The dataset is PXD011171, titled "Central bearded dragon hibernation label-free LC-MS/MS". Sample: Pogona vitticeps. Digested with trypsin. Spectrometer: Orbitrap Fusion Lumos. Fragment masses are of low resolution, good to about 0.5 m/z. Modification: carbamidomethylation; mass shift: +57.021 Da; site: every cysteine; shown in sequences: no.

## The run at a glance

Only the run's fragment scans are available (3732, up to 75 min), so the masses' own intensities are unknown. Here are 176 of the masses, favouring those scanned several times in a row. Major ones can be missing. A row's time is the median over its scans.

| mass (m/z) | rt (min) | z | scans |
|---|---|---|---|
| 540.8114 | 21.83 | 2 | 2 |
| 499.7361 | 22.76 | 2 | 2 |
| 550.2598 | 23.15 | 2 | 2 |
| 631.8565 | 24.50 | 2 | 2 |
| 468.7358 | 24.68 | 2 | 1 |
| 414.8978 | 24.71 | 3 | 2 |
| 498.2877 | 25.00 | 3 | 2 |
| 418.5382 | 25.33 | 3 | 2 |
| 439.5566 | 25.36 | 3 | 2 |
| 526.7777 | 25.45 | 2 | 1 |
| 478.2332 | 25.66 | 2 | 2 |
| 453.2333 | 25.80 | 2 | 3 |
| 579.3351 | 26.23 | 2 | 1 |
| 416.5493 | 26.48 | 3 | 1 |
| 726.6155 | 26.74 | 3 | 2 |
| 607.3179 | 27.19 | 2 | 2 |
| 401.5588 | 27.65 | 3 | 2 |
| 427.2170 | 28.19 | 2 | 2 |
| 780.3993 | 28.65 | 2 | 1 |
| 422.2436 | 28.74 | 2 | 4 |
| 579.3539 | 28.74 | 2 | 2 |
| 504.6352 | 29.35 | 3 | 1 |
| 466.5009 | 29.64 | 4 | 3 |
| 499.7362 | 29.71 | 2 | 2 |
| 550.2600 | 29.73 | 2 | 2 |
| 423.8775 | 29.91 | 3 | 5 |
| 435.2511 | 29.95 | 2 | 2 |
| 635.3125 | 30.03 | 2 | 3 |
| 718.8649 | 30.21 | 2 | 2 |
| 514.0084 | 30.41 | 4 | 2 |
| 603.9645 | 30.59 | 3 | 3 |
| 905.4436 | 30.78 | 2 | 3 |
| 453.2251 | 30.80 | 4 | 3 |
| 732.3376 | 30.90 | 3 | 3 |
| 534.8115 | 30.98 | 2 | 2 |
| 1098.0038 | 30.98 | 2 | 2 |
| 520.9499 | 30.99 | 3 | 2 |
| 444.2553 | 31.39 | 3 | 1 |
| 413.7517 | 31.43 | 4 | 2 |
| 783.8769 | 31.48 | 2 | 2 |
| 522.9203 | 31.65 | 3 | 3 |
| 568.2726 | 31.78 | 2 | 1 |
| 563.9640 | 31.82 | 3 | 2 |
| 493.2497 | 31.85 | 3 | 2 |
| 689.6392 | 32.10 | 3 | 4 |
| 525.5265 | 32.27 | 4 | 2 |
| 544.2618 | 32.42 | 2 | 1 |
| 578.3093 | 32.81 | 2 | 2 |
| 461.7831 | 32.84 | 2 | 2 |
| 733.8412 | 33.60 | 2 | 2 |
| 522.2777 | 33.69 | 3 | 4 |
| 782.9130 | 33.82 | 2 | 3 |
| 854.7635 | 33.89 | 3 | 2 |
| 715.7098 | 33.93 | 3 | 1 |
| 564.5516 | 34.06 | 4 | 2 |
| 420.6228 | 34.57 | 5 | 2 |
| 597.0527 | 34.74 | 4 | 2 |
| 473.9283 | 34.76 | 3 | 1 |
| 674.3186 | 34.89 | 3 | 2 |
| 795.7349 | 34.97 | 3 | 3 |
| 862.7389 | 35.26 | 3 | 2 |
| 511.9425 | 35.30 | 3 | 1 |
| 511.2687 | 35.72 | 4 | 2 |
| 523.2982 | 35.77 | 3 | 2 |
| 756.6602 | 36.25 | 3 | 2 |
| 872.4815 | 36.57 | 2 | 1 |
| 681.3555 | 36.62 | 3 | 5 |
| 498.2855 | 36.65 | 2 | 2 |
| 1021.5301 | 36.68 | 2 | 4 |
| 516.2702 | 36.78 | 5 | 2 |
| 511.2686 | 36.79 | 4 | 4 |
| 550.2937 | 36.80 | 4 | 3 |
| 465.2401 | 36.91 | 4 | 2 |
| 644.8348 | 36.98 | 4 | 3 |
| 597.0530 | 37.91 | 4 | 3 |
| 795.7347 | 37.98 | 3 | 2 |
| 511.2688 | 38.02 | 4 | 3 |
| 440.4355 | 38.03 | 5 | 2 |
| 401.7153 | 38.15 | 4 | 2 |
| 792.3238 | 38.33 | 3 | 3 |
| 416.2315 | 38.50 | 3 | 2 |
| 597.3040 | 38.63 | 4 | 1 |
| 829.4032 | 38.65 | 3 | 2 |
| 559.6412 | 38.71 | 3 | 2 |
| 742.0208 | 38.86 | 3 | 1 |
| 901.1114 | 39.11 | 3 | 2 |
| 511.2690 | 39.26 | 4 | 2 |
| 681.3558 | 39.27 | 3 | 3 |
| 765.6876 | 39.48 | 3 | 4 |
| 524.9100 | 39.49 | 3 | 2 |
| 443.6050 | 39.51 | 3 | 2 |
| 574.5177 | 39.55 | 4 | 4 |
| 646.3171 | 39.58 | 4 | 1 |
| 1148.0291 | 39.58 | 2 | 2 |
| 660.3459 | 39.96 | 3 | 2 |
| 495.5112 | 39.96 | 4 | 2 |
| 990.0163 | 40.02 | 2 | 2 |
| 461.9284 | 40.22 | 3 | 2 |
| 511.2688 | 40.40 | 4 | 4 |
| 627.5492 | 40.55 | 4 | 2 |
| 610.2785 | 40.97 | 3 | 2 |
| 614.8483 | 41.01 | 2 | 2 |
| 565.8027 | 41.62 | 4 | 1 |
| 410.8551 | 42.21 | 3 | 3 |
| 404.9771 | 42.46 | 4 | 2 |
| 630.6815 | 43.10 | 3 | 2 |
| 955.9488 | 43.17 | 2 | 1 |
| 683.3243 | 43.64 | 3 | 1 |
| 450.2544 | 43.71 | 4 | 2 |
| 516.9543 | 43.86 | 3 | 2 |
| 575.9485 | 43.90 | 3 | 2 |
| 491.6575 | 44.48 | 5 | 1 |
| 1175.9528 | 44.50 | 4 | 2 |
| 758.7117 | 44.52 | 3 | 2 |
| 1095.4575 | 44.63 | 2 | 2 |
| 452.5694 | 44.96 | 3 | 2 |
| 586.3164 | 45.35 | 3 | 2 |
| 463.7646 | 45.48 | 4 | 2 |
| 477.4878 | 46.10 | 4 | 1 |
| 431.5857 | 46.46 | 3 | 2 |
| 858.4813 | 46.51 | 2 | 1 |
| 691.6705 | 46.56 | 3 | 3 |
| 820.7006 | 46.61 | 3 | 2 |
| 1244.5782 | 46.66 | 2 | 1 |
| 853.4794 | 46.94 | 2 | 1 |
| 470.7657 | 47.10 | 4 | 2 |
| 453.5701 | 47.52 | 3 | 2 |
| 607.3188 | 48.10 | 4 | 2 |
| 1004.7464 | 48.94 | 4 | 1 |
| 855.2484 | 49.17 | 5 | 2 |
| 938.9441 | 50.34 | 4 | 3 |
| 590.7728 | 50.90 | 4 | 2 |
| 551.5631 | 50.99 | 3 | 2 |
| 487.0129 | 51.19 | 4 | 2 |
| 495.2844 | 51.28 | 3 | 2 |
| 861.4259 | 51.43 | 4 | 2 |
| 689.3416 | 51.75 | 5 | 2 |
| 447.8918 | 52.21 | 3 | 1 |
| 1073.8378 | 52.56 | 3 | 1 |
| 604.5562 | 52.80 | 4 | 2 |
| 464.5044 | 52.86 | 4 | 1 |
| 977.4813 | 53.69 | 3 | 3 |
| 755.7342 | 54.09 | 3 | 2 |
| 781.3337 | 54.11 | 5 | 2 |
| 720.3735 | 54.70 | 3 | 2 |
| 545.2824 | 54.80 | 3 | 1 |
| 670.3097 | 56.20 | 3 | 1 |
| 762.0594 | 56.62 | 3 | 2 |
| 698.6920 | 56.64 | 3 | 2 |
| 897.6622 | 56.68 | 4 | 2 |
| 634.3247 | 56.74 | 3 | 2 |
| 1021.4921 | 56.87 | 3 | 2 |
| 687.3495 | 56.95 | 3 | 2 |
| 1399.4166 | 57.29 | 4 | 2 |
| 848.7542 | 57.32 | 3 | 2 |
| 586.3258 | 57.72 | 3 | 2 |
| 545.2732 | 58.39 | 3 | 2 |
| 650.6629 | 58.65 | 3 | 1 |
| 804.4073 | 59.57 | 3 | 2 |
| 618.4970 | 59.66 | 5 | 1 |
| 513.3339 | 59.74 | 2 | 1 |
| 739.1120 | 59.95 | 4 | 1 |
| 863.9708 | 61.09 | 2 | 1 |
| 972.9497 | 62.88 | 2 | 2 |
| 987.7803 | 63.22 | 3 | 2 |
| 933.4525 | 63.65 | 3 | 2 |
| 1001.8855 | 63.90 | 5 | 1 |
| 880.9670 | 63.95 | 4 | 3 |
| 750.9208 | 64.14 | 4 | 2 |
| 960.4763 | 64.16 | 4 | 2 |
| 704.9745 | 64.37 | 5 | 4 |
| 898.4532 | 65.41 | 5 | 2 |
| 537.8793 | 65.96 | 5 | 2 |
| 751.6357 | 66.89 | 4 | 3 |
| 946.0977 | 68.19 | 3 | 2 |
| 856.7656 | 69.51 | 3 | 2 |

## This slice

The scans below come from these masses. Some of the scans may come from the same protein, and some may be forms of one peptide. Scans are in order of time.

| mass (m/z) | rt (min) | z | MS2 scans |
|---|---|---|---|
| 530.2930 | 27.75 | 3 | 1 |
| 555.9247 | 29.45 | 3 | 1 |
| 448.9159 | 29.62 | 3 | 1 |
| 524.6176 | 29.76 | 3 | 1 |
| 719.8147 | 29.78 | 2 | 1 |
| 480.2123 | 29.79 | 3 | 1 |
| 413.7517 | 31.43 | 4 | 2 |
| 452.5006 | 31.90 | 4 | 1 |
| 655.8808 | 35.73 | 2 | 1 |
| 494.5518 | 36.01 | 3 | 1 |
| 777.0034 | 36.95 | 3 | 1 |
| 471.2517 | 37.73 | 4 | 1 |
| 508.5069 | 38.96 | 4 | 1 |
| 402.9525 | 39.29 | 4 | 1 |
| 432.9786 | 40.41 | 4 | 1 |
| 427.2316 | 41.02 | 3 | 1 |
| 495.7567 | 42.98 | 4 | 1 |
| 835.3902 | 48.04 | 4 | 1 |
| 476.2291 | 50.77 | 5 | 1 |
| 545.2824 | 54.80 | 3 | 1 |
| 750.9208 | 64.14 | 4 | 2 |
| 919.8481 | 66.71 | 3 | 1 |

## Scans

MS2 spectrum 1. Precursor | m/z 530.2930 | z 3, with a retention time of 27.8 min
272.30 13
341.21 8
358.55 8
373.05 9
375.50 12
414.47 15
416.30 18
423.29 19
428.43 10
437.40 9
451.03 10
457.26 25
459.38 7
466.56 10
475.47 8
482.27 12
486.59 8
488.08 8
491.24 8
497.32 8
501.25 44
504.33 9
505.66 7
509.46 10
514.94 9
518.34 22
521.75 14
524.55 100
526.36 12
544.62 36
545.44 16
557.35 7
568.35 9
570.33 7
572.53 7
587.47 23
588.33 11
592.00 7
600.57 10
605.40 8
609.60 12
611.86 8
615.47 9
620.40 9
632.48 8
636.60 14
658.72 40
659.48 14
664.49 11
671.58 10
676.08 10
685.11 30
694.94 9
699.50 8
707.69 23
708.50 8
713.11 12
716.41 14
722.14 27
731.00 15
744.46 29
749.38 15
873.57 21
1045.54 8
Matches:
1. QRTDSKESLKPATK (almost certain, 99%)
Protein: Microtubule-associated protein 1B (MAP1B, A0A6J0TBL4)
Peak annotations: [(373.05, "y7^2"), (416.30, "y4"), (423.29, "b7^2"), (437.40, "y8^2"), (501.25, "b4"), (524.55, "parent-H2O^3"), (526.36, "y5-H2O"), (544.62, "y10^2 or y5"), (570.33, "b5-H2O"), (587.47, "b10^2"), (671.58, "b12^2"), (713.11, "b13-H2O^2"), (716.41, "b6"), (722.14, "b13^2 or y13-H2O^2"), (731.00, "y13^2"), (744.46, "y7"), (873.57, "y8"), (1045.54, "b9")]

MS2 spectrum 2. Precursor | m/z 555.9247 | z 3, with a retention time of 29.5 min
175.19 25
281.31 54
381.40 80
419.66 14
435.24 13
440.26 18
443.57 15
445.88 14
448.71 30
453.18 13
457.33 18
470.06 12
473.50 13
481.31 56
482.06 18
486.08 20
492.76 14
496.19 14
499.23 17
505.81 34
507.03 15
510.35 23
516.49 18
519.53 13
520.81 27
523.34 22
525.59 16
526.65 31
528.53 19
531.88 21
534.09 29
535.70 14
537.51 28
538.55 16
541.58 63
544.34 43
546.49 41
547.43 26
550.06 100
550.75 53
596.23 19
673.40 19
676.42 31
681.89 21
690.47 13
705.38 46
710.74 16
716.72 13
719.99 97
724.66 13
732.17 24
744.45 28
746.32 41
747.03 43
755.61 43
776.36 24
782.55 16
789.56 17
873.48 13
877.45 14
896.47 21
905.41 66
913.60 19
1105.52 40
Matches:
1. ARSCTEAEAETRER (almost certain, 99%)
Protein: Ankyrin-2 isoform X3 (ANK2, A0ABM5GJK0)
Peak annotations: [(175.19, "y1"), (281.31, "y4^2"), (381.40, "y6^2"), (445.88, "y7^2"), (453.18, "b8^2"), (457.33, "b4-H2O"), (481.31, "y8^2"), (544.34, "b10-H2O^2 or y4-NH3"), (550.06, "parent-H2O^3"), (596.23, "y10^2"), (676.42, "y11^2"), (681.89, "b12^2"), (690.47, "y5"), (705.38, "b6"), (719.99, "y12^2"), (744.45, "y6-NH3"), (746.32, "b13^2"), (776.36, "b7"), (905.41, "b8"), (1105.52, "b10")]

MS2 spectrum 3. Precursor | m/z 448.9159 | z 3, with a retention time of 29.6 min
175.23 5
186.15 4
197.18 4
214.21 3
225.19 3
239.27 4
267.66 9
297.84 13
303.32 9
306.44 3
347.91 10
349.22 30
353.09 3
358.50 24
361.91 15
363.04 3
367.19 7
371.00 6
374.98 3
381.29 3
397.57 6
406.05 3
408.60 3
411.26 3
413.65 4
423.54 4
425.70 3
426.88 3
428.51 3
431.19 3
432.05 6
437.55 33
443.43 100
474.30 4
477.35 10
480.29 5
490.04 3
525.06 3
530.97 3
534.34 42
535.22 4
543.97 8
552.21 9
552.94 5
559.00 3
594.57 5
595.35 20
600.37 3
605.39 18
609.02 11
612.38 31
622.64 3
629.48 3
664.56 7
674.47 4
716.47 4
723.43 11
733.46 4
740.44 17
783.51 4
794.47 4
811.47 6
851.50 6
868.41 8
Matches:
1. QIRVDQAGKSSR (almost certain, 99%)
Protein: Cold-inducible RNA-binding protein-like (LOC110081132, A0A6J0U042)
Peak annotations: [(214.21, "a2"), (225.19, "b2-NH3"), (267.66, "y5^2"), (297.84, "b5-H2O^2"), (303.32, "y6^2"), (349.22, "y3"), (361.91, "b6-H2O^2 or b10^3"), (367.19, "y7^2"), (381.29, "b3-NH3"), (474.30, "y9^2"), (477.35, "y4"), (480.29, "b4-NH3"), (534.34, "y5"), (535.22, "y5 isotope"), (552.21, "y10^2"), (595.35, "b5-NH3"), (605.39, "y6"), (609.02, "y11^2"), (612.38, "b5"), (723.43, "b6-NH3"), (733.46, "y7"), (740.44, "b6"), (811.47, "b7"), (868.41, "b8")]

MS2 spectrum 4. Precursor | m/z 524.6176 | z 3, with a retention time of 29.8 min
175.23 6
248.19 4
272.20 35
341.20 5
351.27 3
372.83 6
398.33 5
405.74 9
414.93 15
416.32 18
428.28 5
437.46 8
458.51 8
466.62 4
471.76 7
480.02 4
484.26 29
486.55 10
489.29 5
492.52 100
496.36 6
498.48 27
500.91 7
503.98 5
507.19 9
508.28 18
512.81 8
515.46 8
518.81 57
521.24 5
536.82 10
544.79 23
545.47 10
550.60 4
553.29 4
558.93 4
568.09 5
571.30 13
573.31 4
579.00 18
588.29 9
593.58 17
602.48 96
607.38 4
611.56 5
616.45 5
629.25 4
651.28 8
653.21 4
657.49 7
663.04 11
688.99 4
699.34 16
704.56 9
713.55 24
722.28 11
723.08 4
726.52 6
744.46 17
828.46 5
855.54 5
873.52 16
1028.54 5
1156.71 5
Against scan 1, the neutral mass is about 17.03 Da lighter. Shared peaks include scan 1's y4, y7, y7^2, y8 and y8^2. Shifted by that mass, divided by the ion's charge: that scan's b4 to 484.26, b6 to 699.34, b7^2 to 414.93, b9 to 1028.54, b10^2 to 579.00.
Matches:
1. [Gln->pyro-Glu]-QRTDSKESLKPATK (almost certain, 99%)
Protein: Microtubule-associated protein 1B (MAP1B, A0A6J0TBL4)
Peak annotations: [(248.19, "y2"), (341.20, "a3"), (351.27, "b3-H2O"), (372.83, "y7^2"), (398.33, "y4-H2O"), (405.74, "b7-H2O^2"), (414.93, "b7^2"), (416.32, "y4"), (437.46, "y8^2"), (484.26, "b4"), (492.52, "y9-H2O^2"), (518.81, "parent-H2O^3"), (544.79, "y10^2"), (553.29, "b5-H2O"), (571.30, "b5"), (579.00, "b10^2"), (593.58, "y11-H2O^2"), (602.48, "y11^2"), (657.49, "y6"), (663.04, "b12^2"), (699.34, "b6"), (704.56, "b13-H2O^2"), (713.55, "b13^2"), (726.52, "y7-H2O"), (744.46, "y7"), (828.46, "b7"), (855.54, "y8-H2O"), (873.52, "y8"), (1028.54, "b9"), (1156.71, "b10")]

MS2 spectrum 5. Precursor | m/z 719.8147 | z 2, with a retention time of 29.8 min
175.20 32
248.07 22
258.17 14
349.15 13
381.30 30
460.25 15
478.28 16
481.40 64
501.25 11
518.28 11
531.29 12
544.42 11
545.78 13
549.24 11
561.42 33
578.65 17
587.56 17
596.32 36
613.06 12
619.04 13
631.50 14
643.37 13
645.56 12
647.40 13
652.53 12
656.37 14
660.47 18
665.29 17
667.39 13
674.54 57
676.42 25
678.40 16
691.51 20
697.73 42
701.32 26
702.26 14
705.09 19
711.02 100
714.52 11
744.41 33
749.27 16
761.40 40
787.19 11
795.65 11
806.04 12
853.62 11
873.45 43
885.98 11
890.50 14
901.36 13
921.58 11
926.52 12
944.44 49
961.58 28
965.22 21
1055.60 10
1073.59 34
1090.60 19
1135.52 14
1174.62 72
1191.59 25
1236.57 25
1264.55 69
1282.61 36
Against scan 2, the neutral mass is about 227.14 Da lighter. The peaks in common include that scan's y1, y6^2, y8^2, y10^2 and y11^2. Shifted by that mass: scan 2's b6 to 478.28 (b4 here), b7 to 549.24 (b5 here), b8 to 678.40 (b6 here).
Matches:
1. SCTEAEAETRER (almost certain, 99%)
Protein: Ankyrin-2 isoform X3 (ANK2, A0ABM5GJK0)
Peak annotations: [(175.20, "y1"), (248.07, "b2"), (349.15, "b3"), (381.30, "y6^2"), (460.25, "y3"), (478.28, "b4"), (481.40, "y8^2"), (531.29, "b5-H2O"), (545.78, "y9^2"), (549.24, "b5"), (561.42, "y4"), (596.32, "y10^2"), (676.42, "y11^2"), (678.40, "b6"), (711.02, "parent-H2O^2"), (744.41, "y6-NH3"), (749.27, "b7"), (761.40, "y6"), (873.45, "y7-NH3"), (890.50, "y7"), (944.44, "y8-NH3"), (961.58, "y8"), (1090.60, "y9"), (1135.52, "b10"), (1191.59, "y10"), (1236.57, "a11"), (1264.55, "b11")]

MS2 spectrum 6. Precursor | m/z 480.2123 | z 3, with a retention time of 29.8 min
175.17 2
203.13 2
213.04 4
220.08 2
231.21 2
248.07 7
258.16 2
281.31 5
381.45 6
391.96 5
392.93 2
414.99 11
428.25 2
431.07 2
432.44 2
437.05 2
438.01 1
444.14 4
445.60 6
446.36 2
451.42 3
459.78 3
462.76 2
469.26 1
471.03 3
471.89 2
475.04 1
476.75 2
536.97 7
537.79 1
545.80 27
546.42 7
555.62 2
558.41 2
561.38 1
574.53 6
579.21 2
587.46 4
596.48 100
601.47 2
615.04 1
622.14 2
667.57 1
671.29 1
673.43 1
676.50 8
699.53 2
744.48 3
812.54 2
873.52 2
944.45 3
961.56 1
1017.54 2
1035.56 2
Same neutral mass as scan 5, in a different charge state and at about the same time. The peaks in common include scan 5's b2, y1, y6^2, y9^2, y10^2 and y11^2.
Matches:
1. SCTEAEAETRER (almost certain, 99%)
Protein: Ankyrin-2 isoform X3 (ANK2, A0ABM5GJK0)
Peak annotations: [(175.17, "y1"), (220.08, "a2"), (248.07, "b2"), (281.31, "y4^2"), (381.45, "y6^2"), (545.80, "y9^2"), (596.48, "y10^2"), (676.50, "y11^2"), (944.45, "y8-NH3")]

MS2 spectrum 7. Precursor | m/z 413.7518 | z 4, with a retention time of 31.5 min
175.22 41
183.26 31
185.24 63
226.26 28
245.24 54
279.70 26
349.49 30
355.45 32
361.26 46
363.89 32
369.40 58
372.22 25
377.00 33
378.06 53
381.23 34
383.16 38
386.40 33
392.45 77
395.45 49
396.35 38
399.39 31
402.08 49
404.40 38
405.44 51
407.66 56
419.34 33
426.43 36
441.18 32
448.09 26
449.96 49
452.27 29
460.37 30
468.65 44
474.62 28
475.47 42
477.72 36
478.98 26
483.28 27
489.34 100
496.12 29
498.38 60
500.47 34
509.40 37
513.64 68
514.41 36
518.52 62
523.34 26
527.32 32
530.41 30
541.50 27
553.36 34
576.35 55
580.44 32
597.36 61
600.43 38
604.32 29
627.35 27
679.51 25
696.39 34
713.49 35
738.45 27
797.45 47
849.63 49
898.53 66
Matches: none found

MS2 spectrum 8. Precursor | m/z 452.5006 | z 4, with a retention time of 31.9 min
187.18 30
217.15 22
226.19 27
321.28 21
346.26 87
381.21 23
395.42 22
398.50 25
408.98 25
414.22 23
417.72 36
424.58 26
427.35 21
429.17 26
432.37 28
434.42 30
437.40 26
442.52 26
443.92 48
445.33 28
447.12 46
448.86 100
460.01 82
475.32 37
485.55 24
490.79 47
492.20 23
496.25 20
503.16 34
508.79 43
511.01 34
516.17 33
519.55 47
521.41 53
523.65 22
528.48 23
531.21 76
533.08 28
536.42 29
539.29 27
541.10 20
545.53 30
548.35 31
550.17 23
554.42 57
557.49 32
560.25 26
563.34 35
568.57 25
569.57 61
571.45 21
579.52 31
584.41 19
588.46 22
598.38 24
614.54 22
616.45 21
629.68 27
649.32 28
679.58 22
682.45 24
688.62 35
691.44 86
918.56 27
Matches:
1. TDSKESLKPATKSLSSK (almost certain, 99%)
Protein: Microtubule-associated protein 1B (MAP1B, A0A6J0TBL4)
Peak annotations: [(217.15, "b2 or y2-NH3"), (321.28, "y3"), (414.22, "b4-H2O"), (432.37, "b4"), (434.42, "y4"), (445.33, "b8^2"), (460.01, "y9^2"), (521.41, "y5"), (531.21, "y15^3"), (554.42, "b16^3"), (569.57, "y16^3"), (649.32, "y6"), (688.62, "y13^2"), (918.56, "y9")]

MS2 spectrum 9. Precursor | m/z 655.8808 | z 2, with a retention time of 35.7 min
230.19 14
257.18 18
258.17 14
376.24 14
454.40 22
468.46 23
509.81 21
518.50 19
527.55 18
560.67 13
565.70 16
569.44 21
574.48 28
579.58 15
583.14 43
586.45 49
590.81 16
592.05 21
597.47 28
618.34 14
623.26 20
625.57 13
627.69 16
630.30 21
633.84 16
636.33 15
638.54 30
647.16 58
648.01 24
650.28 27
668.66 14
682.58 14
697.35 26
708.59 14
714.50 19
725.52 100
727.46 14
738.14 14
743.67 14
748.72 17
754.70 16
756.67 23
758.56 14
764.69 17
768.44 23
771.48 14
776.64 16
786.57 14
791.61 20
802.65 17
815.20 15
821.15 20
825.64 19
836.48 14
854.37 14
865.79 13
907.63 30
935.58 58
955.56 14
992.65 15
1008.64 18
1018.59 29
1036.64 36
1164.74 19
Matches:
1. RQAKIQPLTQQ (almost certain, 99%)
Protein: Cytosolic acyl coenzyme A thioester hydrolase isoform X1 (ACOT7, A0A6J0U903)
Peak annotations: [(257.18, "y2-H2O or a2"), (376.24, "y3"), (583.14, "b10^2"), (586.45, "y5"), (597.47, "b5"), (647.16, "parent-H2O^2"), (714.50, "y6"), (725.52, "b6"), (935.58, "b8"), (955.56, "y8"), (1018.59, "b9-H2O"), (1036.64, "b9"), (1164.74, "b10")]

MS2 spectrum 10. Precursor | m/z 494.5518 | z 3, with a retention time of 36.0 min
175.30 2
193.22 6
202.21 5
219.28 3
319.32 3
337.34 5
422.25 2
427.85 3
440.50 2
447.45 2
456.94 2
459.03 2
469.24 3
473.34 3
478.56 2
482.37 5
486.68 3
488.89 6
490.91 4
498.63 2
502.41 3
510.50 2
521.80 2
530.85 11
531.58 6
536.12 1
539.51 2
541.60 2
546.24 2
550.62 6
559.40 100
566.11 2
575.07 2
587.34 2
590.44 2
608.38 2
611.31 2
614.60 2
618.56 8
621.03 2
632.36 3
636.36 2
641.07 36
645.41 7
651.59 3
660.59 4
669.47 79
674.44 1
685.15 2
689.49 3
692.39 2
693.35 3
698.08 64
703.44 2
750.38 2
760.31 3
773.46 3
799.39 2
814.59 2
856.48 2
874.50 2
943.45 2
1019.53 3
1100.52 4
Matches:
1. SGGYGGSRDYYGSR (almost certain, 99%)
Protein: Cold-inducible RNA-binding protein-like (LOC110081132, A0A6J0U042)
Peak annotations: [(175.30, "y1"), (202.21, "b3"), (319.32, "y3"), (482.37, "y4"), (502.41, "y8^2"), (530.85, "y9^2"), (559.40, "y10^2"), (641.07, "y11^2"), (645.41, "y5"), (669.47, "y12^2"), (698.08, "y13^2"), (760.31, "y6")]

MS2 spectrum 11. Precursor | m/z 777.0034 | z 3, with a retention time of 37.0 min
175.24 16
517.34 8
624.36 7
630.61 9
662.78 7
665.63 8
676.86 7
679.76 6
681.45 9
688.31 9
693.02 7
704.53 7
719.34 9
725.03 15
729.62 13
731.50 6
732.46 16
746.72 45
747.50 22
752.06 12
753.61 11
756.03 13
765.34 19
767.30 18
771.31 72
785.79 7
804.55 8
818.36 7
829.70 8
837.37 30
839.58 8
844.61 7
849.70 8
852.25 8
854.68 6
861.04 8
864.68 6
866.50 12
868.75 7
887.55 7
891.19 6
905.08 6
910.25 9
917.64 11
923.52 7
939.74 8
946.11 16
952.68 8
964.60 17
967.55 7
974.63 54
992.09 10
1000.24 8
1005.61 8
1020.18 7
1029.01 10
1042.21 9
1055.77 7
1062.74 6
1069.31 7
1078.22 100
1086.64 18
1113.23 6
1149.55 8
Matches:
1. SGGYGGSRDYYGSRNQGGYGDR (highly likely, 90%)
Protein: Cold-inducible RNA-binding protein-like (LOC110081132, A0A6J0U042)
Peak annotations: [(175.24, "y1"), (624.36, "y6"), (665.63, "y12^2"), (719.34, "b21^3"), (732.46, "b14^2"), (746.72, "y13^2"), (771.31, "parent-H2O^3"), (804.55, "y14^2"), (837.37, "b9"), (844.61, "b16-H2O^2"), (866.50, "y8"), (910.25, "b18^2"), (992.09, "b19^2"), (1078.22, "b21^2"), (1149.55, "y11-NH3")]

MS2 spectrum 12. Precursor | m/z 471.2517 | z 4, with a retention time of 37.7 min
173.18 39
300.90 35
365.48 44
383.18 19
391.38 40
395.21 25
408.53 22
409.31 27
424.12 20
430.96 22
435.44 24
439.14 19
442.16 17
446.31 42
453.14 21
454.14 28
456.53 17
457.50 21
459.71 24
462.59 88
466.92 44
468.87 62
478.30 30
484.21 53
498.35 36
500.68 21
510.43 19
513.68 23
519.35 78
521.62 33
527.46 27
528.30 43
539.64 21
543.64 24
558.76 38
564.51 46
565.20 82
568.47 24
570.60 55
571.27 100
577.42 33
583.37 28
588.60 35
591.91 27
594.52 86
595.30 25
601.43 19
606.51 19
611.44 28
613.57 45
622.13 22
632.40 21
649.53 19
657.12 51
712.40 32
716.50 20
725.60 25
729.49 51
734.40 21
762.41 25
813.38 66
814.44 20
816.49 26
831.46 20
Matches:
1. TAEMHSPKALSPIKSER (almost certain, 99%)
Protein: Ankyrin-2 isoform X3 (ANK2, A0ABM5GJK0)
Peak annotations: [(173.18, "b2"), (365.48, "y6^2"), (391.38, "y3"), (442.16, "b8^2"), (466.92, "parent-H2O^4"), (484.21, "y13^3"), (498.35, "b14^3"), (519.35, "y4"), (565.20, "y10^2"), (568.47, "b11-H2O^2"), (577.42, "b11^2"), (594.52, "y16^3"), (613.57, "y11^2"), (632.40, "y5"), (657.12, "y12^2"), (725.60, "y13^2"), (729.49, "y6"), (816.49, "y7")]

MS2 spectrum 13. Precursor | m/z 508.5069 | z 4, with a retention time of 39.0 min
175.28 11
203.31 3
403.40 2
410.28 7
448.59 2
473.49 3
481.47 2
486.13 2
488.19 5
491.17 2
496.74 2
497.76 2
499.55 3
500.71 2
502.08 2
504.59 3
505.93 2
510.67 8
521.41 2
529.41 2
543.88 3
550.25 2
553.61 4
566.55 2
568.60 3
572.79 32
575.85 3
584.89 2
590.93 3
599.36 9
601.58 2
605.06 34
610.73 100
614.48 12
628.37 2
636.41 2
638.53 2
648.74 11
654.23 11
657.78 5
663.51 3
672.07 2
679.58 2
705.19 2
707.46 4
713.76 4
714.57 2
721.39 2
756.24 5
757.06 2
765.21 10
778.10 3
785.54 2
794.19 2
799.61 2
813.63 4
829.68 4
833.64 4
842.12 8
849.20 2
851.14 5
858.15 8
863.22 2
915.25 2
Matches:
1. AMNGESVDGRQIRVDQAGK (almost certain, 98%)
Protein: Cold-inducible RNA-binding protein-like (LOC110081132, A0A6J0U042)
Peak annotations: [(175.28, "a2"), (572.79, "y16^3 or b11^2"), (599.36, "y6-H2O"), (610.73, "y17^3"), (614.48, "y11^2"), (654.23, "y18^3"), (765.21, "y14^2"), (829.68, "y15^2"), (858.15, "y16^2")]

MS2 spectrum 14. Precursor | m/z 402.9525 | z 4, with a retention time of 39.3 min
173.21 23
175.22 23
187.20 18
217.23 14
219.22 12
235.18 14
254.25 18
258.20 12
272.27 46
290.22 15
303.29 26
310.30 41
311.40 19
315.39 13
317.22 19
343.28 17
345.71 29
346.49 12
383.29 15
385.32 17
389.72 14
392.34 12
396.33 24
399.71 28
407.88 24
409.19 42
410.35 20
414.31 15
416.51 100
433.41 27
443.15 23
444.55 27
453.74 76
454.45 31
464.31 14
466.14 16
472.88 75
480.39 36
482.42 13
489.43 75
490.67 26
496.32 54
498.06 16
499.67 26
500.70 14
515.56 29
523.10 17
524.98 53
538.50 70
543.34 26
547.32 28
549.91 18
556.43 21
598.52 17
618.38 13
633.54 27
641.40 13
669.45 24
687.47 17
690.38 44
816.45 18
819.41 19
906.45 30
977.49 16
Matches:
1. ATVAAFAASEGHSHPR (almost certain, 99%)
Protein: Protein lin-7 homolog (LIN7A, A0A6J0UK78)
Peak annotations: [(173.21, "b2"), (175.22, "y1"), (254.25, "b3-H2O or y2-H2O"), (272.27, "y2"), (343.28, "b4"), (345.71, "y6^2"), (409.19, "y3"), (414.31, "b5"), (453.74, "y8^2"), (489.43, "y9^2"), (496.32, "y4"), (524.98, "y10^2"), (543.34, "b6-H2O"), (598.52, "y11^2"), (669.45, "y13^2 or b14^2"), (690.38, "y6"), (819.41, "y7"), (906.45, "y8"), (977.49, "y9")]

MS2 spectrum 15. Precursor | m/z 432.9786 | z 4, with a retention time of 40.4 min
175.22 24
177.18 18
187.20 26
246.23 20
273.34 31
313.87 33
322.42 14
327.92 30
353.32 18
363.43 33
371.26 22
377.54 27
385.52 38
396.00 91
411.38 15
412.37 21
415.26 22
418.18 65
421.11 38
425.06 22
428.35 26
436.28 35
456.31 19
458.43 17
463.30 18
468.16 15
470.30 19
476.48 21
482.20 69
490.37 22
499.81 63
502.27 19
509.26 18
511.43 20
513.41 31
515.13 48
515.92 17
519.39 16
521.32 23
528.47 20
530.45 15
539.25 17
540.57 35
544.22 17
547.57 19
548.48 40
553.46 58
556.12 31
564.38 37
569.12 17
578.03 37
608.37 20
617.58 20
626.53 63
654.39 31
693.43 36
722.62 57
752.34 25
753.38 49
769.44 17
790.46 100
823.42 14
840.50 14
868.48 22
Matches:
1. ADVGHRGFVPEKNFR (almost certain, 99%)
Protein: Thyroid hormone receptor-associated protein 3 isoform X1 (THRAP3, A0ABM5ES36)
Peak annotations: [(175.22, "y1"), (187.20, "b2"), (396.00, "y6^2"), (421.11, "b8^2"), (436.28, "y3"), (470.30, "b9^2 or b13^3"), (482.20, "y12^3"), (515.13, "y13^3"), (547.57, "y9^2"), (553.46, "y14^3"), (564.38, "y4"), (608.37, "a6"), (693.43, "y5 or b7"), (722.62, "y12^2"), (790.46, "y6"), (840.50, "b8")]

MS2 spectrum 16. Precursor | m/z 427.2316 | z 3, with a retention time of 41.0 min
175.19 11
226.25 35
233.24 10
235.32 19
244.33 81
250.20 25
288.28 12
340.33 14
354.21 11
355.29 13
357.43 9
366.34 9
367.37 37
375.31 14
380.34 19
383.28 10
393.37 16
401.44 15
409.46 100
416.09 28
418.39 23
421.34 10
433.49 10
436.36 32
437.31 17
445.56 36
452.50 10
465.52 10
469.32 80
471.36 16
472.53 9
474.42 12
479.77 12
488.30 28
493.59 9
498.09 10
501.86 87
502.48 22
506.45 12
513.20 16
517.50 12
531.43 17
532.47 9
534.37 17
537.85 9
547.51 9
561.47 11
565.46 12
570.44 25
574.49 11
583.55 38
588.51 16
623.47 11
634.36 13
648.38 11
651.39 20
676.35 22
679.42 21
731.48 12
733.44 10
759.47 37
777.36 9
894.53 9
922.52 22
Matches:
1. NYLRYTPQPK (almost certain, 99%)
Protein: Peroxiredoxin-6 (PRDX6, A0A6J0U2T5)
Peak annotations: [(226.25, "y2-H2O"), (244.33, "y2"), (250.20, "a2"), (367.37, "y6^2"), (445.56, "y7^2"), (469.32, "y4"), (501.86, "y8^2"), (547.51, "b4"), (570.44, "y5"), (583.55, "y9^2"), (733.44, "y6")]

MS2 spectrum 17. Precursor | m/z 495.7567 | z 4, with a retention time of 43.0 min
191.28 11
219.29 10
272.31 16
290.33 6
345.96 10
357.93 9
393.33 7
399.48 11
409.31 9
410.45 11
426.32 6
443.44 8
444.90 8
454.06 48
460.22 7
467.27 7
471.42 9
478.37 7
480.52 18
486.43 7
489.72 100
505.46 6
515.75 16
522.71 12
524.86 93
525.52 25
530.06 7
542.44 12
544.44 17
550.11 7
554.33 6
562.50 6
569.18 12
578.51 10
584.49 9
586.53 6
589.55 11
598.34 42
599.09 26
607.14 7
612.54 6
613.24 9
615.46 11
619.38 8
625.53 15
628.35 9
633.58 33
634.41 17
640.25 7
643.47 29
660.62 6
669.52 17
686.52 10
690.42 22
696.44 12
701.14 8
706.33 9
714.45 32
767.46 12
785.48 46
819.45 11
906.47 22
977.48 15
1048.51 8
Relative to scan 14, this peptide measures about 371.22 Da heavier. The peaks in common include that scan's y6, y6^2, y7, y8, y8^2, y9, y10^2 and y11^2. Moved by the same mass: that scan's b2 to 544.44 (b6 here), b4 to 714.45 (b8 here), b5 to 785.48 (b9 here).
Matches:
1. ATAKATVAAFAASEGHSHPR (almost certain, 99%)
Protein: Protein lin-7 homolog (LIN7A, A0A6J0UK78)
Peak annotations: [(272.31, "y2"), (345.96, "y6^2"), (357.93, "b8^2"), (399.48, "y11^3"), (409.31, "y3"), (410.45, "y7^2"), (426.32, "b5-NH3"), (443.44, "b5"), (454.06, "y8^2"), (478.37, "y4-H2O"), (489.72, "y9^2 or b16-H2O^3"), (524.86, "y10^2"), (544.44, "b6"), (598.34, "y11^2"), (615.46, "a7 or y5-H2O"), (633.58, "y5 or y12^2"), (643.47, "b7"), (660.62, "y13-H2O^2"), (669.52, "y13^2"), (686.52, "a8"), (690.42, "y6"), (696.44, "b8-H2O"), (714.45, "b8"), (767.46, "b9-H2O"), (785.48, "b9"), (819.45, "y7"), (906.47, "y8"), (977.48, "y9"), (1048.51, "y10")]

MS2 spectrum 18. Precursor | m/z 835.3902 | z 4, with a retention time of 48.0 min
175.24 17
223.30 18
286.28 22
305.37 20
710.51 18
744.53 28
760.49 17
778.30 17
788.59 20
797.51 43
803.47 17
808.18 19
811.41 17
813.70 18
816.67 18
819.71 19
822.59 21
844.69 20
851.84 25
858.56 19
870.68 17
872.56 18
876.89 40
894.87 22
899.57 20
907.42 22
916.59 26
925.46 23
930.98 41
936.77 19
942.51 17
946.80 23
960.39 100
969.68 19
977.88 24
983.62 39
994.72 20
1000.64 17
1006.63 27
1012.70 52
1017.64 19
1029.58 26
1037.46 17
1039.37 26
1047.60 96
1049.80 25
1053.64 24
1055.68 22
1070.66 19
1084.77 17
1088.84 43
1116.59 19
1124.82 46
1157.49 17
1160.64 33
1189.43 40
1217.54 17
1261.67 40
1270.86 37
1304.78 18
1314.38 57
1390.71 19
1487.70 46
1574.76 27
Matches:
1. SSESASYSYEATGKTSKSPETISYSYEITGK (almost certain, 99%)
Protein: Microtubule-associated protein 1B (MAP1B, A0A6J0TBL4)
Peak annotations: [(175.24, "b2"), (286.28, "b3-H2O"), (305.37, "y3"), (710.51, "y6"), (797.51, "y7"), (851.84, "y15^2"), (876.89, "y24^3"), (930.98, "y25^3"), (942.51, "y8-H2O"), (960.39, "y8"), (983.62, "y27^3"), (1012.70, "y28^3"), (1029.58, "y9-H2O or y19-H2O^2"), (1039.37, "b20^2"), (1047.60, "y9"), (1055.68, "y29^3"), (1084.77, "y30^3"), (1088.84, "y20^2"), (1124.82, "y21^2"), (1160.64, "y10"), (1189.43, "y22^2"), (1261.67, "y11"), (1270.86, "y23^2"), (1314.38, "y24^2"), (1390.71, "y12"), (1487.70, "y13"), (1574.76, "y14")]

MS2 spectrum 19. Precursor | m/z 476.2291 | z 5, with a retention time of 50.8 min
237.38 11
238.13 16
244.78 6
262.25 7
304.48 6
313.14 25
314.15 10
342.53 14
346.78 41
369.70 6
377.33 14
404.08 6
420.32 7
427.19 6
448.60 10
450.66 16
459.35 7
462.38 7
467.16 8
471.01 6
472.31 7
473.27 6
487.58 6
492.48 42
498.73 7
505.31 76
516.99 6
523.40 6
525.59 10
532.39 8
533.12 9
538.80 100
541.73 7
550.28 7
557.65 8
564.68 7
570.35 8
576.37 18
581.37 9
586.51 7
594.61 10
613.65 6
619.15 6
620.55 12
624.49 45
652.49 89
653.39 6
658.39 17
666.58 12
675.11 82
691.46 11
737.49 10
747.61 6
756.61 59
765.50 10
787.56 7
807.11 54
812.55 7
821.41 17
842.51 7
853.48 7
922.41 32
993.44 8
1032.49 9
Matches:
1. SRGFGFITYCRPEDAKDAMR (almost certain, 99%)
Protein: Cold-inducible RNA-binding protein-like (LOC110081132, A0A6J0U042)
Peak annotations: [(377.33, "y3"), (450.66, "y11^3"), (492.48, "y4"), (505.31, "b5"), (516.99, "y9^2"), (576.37, "y14^3"), (620.55, "y5"), (652.49, "b6"), (653.39, "b6 isotope"), (675.11, "y11^2"), (691.46, "y6"), (737.49, "a7"), (756.61, "y12^2"), (765.50, "b7"), (807.11, "y13^2"), (1032.49, "y9")]

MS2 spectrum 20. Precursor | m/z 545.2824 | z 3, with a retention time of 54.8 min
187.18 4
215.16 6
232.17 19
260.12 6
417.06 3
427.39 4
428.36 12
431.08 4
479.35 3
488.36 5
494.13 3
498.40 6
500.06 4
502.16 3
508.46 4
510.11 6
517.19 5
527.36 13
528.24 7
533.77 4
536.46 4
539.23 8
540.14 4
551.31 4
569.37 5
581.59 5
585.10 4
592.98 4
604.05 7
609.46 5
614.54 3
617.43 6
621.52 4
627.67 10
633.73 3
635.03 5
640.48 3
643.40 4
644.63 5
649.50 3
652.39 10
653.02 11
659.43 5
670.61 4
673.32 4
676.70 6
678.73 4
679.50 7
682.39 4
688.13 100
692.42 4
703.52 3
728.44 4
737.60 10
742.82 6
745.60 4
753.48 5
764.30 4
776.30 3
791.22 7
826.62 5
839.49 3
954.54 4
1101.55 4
Matches:
1. CVASSRDIQELLSR (almost certain, 99%)
Protein: Tenascin-R isoform X1 (TNR, A0A6J0U4R8)
Peak annotations: [(232.17, "a2"), (260.12, "b2"), (488.36, "y4"), (617.43, "y5"), (652.39, "y11^2"), (688.13, "y12^2"), (737.60, "y13^2"), (776.30, "b7")]

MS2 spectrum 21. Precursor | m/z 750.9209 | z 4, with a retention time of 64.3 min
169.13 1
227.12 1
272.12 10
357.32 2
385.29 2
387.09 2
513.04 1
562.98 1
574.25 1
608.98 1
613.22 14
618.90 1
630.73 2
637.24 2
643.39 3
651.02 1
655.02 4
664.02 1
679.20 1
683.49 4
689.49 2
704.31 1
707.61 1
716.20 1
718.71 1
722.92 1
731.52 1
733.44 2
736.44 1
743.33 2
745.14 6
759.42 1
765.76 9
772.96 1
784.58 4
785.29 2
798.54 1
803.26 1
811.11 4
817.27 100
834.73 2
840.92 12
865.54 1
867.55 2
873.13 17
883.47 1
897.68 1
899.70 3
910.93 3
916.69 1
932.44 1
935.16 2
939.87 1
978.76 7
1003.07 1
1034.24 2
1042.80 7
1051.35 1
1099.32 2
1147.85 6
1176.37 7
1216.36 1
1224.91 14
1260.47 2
Matches:
1. TGIIPAPGPIQSAIAKAENFPELAPVRSR (almost certain, 99%)
Protein: Ankyrin-2 isoform X3 (ANK2, A0ABM5GJK0)
Peak annotations: [(272.12, "b3"), (385.29, "b4"), (643.39, "y11^2"), (743.33, "y13^2"), (765.76, "y21^3"), (784.58, "y22^3"), (817.27, "y23^3"), (840.92, "y24^3"), (873.13, "y25^3"), (935.16, "y17^2"), (978.76, "y18^2"), (1042.80, "y19^2"), (1147.85, "y21^2"), (1176.37, "y22^2"), (1224.91, "y23^2"), (1260.47, "y24^2")]

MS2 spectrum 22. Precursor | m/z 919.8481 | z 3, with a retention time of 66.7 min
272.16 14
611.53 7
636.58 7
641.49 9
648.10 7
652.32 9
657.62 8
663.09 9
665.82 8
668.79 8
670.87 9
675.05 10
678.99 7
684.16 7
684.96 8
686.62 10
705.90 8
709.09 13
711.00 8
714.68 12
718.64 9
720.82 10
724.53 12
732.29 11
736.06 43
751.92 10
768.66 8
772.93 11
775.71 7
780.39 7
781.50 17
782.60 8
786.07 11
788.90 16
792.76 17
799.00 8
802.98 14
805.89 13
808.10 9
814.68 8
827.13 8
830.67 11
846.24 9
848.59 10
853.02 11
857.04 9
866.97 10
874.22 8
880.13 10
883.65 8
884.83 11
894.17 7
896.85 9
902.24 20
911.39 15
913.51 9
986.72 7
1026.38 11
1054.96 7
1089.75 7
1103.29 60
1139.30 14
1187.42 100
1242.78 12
Relative to scan 21, the neutral mass is about 243.13 Da lighter. Recurring here: scan 21's b3. Shifted by that mass, divided by the ion's charge: that scan's y18^2 to 857.04 (y16^2 here), y21^2 to 1026.38 (y19^2 here), y22^2 to 1054.96 (y20^2 here), y23^2 to 1103.29 (y21^2 here), y23^3 to 736.06 (y21^3 here).
Matches:
1. TGIIPAPGPIQSAIAKAENFPELAPVR (highly likely, 90%)
Protein: Ankyrin-2 isoform X3 (ANK2, A0ABM5GJK0)
Peak annotations: [(272.16, "b3"), (652.32, "y18^3"), (736.06, "y21^3"), (781.50, "y7"), (782.60, "y7 isotope"), (857.04, "y16^2"), (1026.38, "y19^2"), (1054.96, "y20^2"), (1103.29, "y21^2"), (1187.42, "y23^2"), (1242.78, "y11 or b25^2")]

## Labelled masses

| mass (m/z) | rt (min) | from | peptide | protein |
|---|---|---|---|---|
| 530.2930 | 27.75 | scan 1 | QRTDSKESLKPATK | MAP1B |
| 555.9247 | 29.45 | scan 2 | ARSCTEAEAETRER | ANK2 |
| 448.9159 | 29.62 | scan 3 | QIRVDQAGKSSR | Cold-inducible RNA-binding protein-like (A0A6J0U042) |
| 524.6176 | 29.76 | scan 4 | [Gln->pyro-Glu]-QRTDSKESLKPATK | MAP1B |
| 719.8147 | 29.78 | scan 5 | SCTEAEAETRER | ANK2 |
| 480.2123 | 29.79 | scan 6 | SCTEAEAETRER | ANK2 |
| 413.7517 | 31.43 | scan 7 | not assigned | - |
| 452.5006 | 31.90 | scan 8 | TDSKESLKPATKSLSSK | MAP1B |
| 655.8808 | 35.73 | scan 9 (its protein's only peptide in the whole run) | RQAKIQPLTQQ | ACOT7 (rests on one peptide) |
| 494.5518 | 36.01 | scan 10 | SGGYGGSRDYYGSR | Cold-inducible RNA-binding protein-like (A0A6J0U042) |
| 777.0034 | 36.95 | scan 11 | SGGYGGSRDYYGSRNQGGYGDR | Cold-inducible RNA-binding protein-like (A0A6J0U042) |
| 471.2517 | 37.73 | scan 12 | TAEMHSPKALSPIKSER | ANK2 |
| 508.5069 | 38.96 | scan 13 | AMNGESVDGRQIRVDQAGK | Cold-inducible RNA-binding protein-like (A0A6J0U042) |
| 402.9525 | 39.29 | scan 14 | ATVAAFAASEGHSHPR | LIN7A |
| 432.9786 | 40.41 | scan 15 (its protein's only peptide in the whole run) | ADVGHRGFVPEKNFR | THRAP3 (rests on one peptide) |
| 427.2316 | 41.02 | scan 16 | NYLRYTPQPK | PRDX6 |
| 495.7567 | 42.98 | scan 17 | ATAKATVAAFAASEGHSHPR | LIN7A |
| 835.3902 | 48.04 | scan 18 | SSESASYSYEATGKTSKSPETISYSYEITGK | MAP1B |
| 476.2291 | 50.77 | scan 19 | SRGFGFITYCRPEDAKDAMR | Cold-inducible RNA-binding protein-like (A0A6J0U042) |
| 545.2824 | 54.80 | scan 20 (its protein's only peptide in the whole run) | CVASSRDIQELLSR | TNR (rests on one peptide) |
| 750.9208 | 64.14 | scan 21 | TGIIPAPGPIQSAIAKAENFPELAPVRSR | ANK2 |
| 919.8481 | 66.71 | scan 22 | TGIIPAPGPIQSAIAKAENFPELAPVR | ANK2 |

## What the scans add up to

- Scans 1, 4, 8 and 18: 3 peptides of Microtubule-associated protein 1B (MAP1B, A0A6J0TBL4). These scans cover residues 535-553 and 1937-1967 of its 2400 residues.
- Scans 2, 5, 6, 12, 21 and 22: 5 peptides of Ankyrin-2 isoform X3 (ANK2, A0ABM5GJK0). These scans cover residues 2254-2270, 2432-2460 and 3399-3412 of its 4127 residues.
- Scans 3, 10, 11, 13 and 19: 5 peptides of Cold-inducible RNA-binding protein-like (LOC110081132, A0A6J0U042). These scans cover residues 46-87 and 115-136 of its 148 residues.
- Scans 14 and 17: 2 peptides of Protein lin-7 homolog (LIN7A, A0A6J0UK78). These scans cover residues 76-95 of its 219 residues.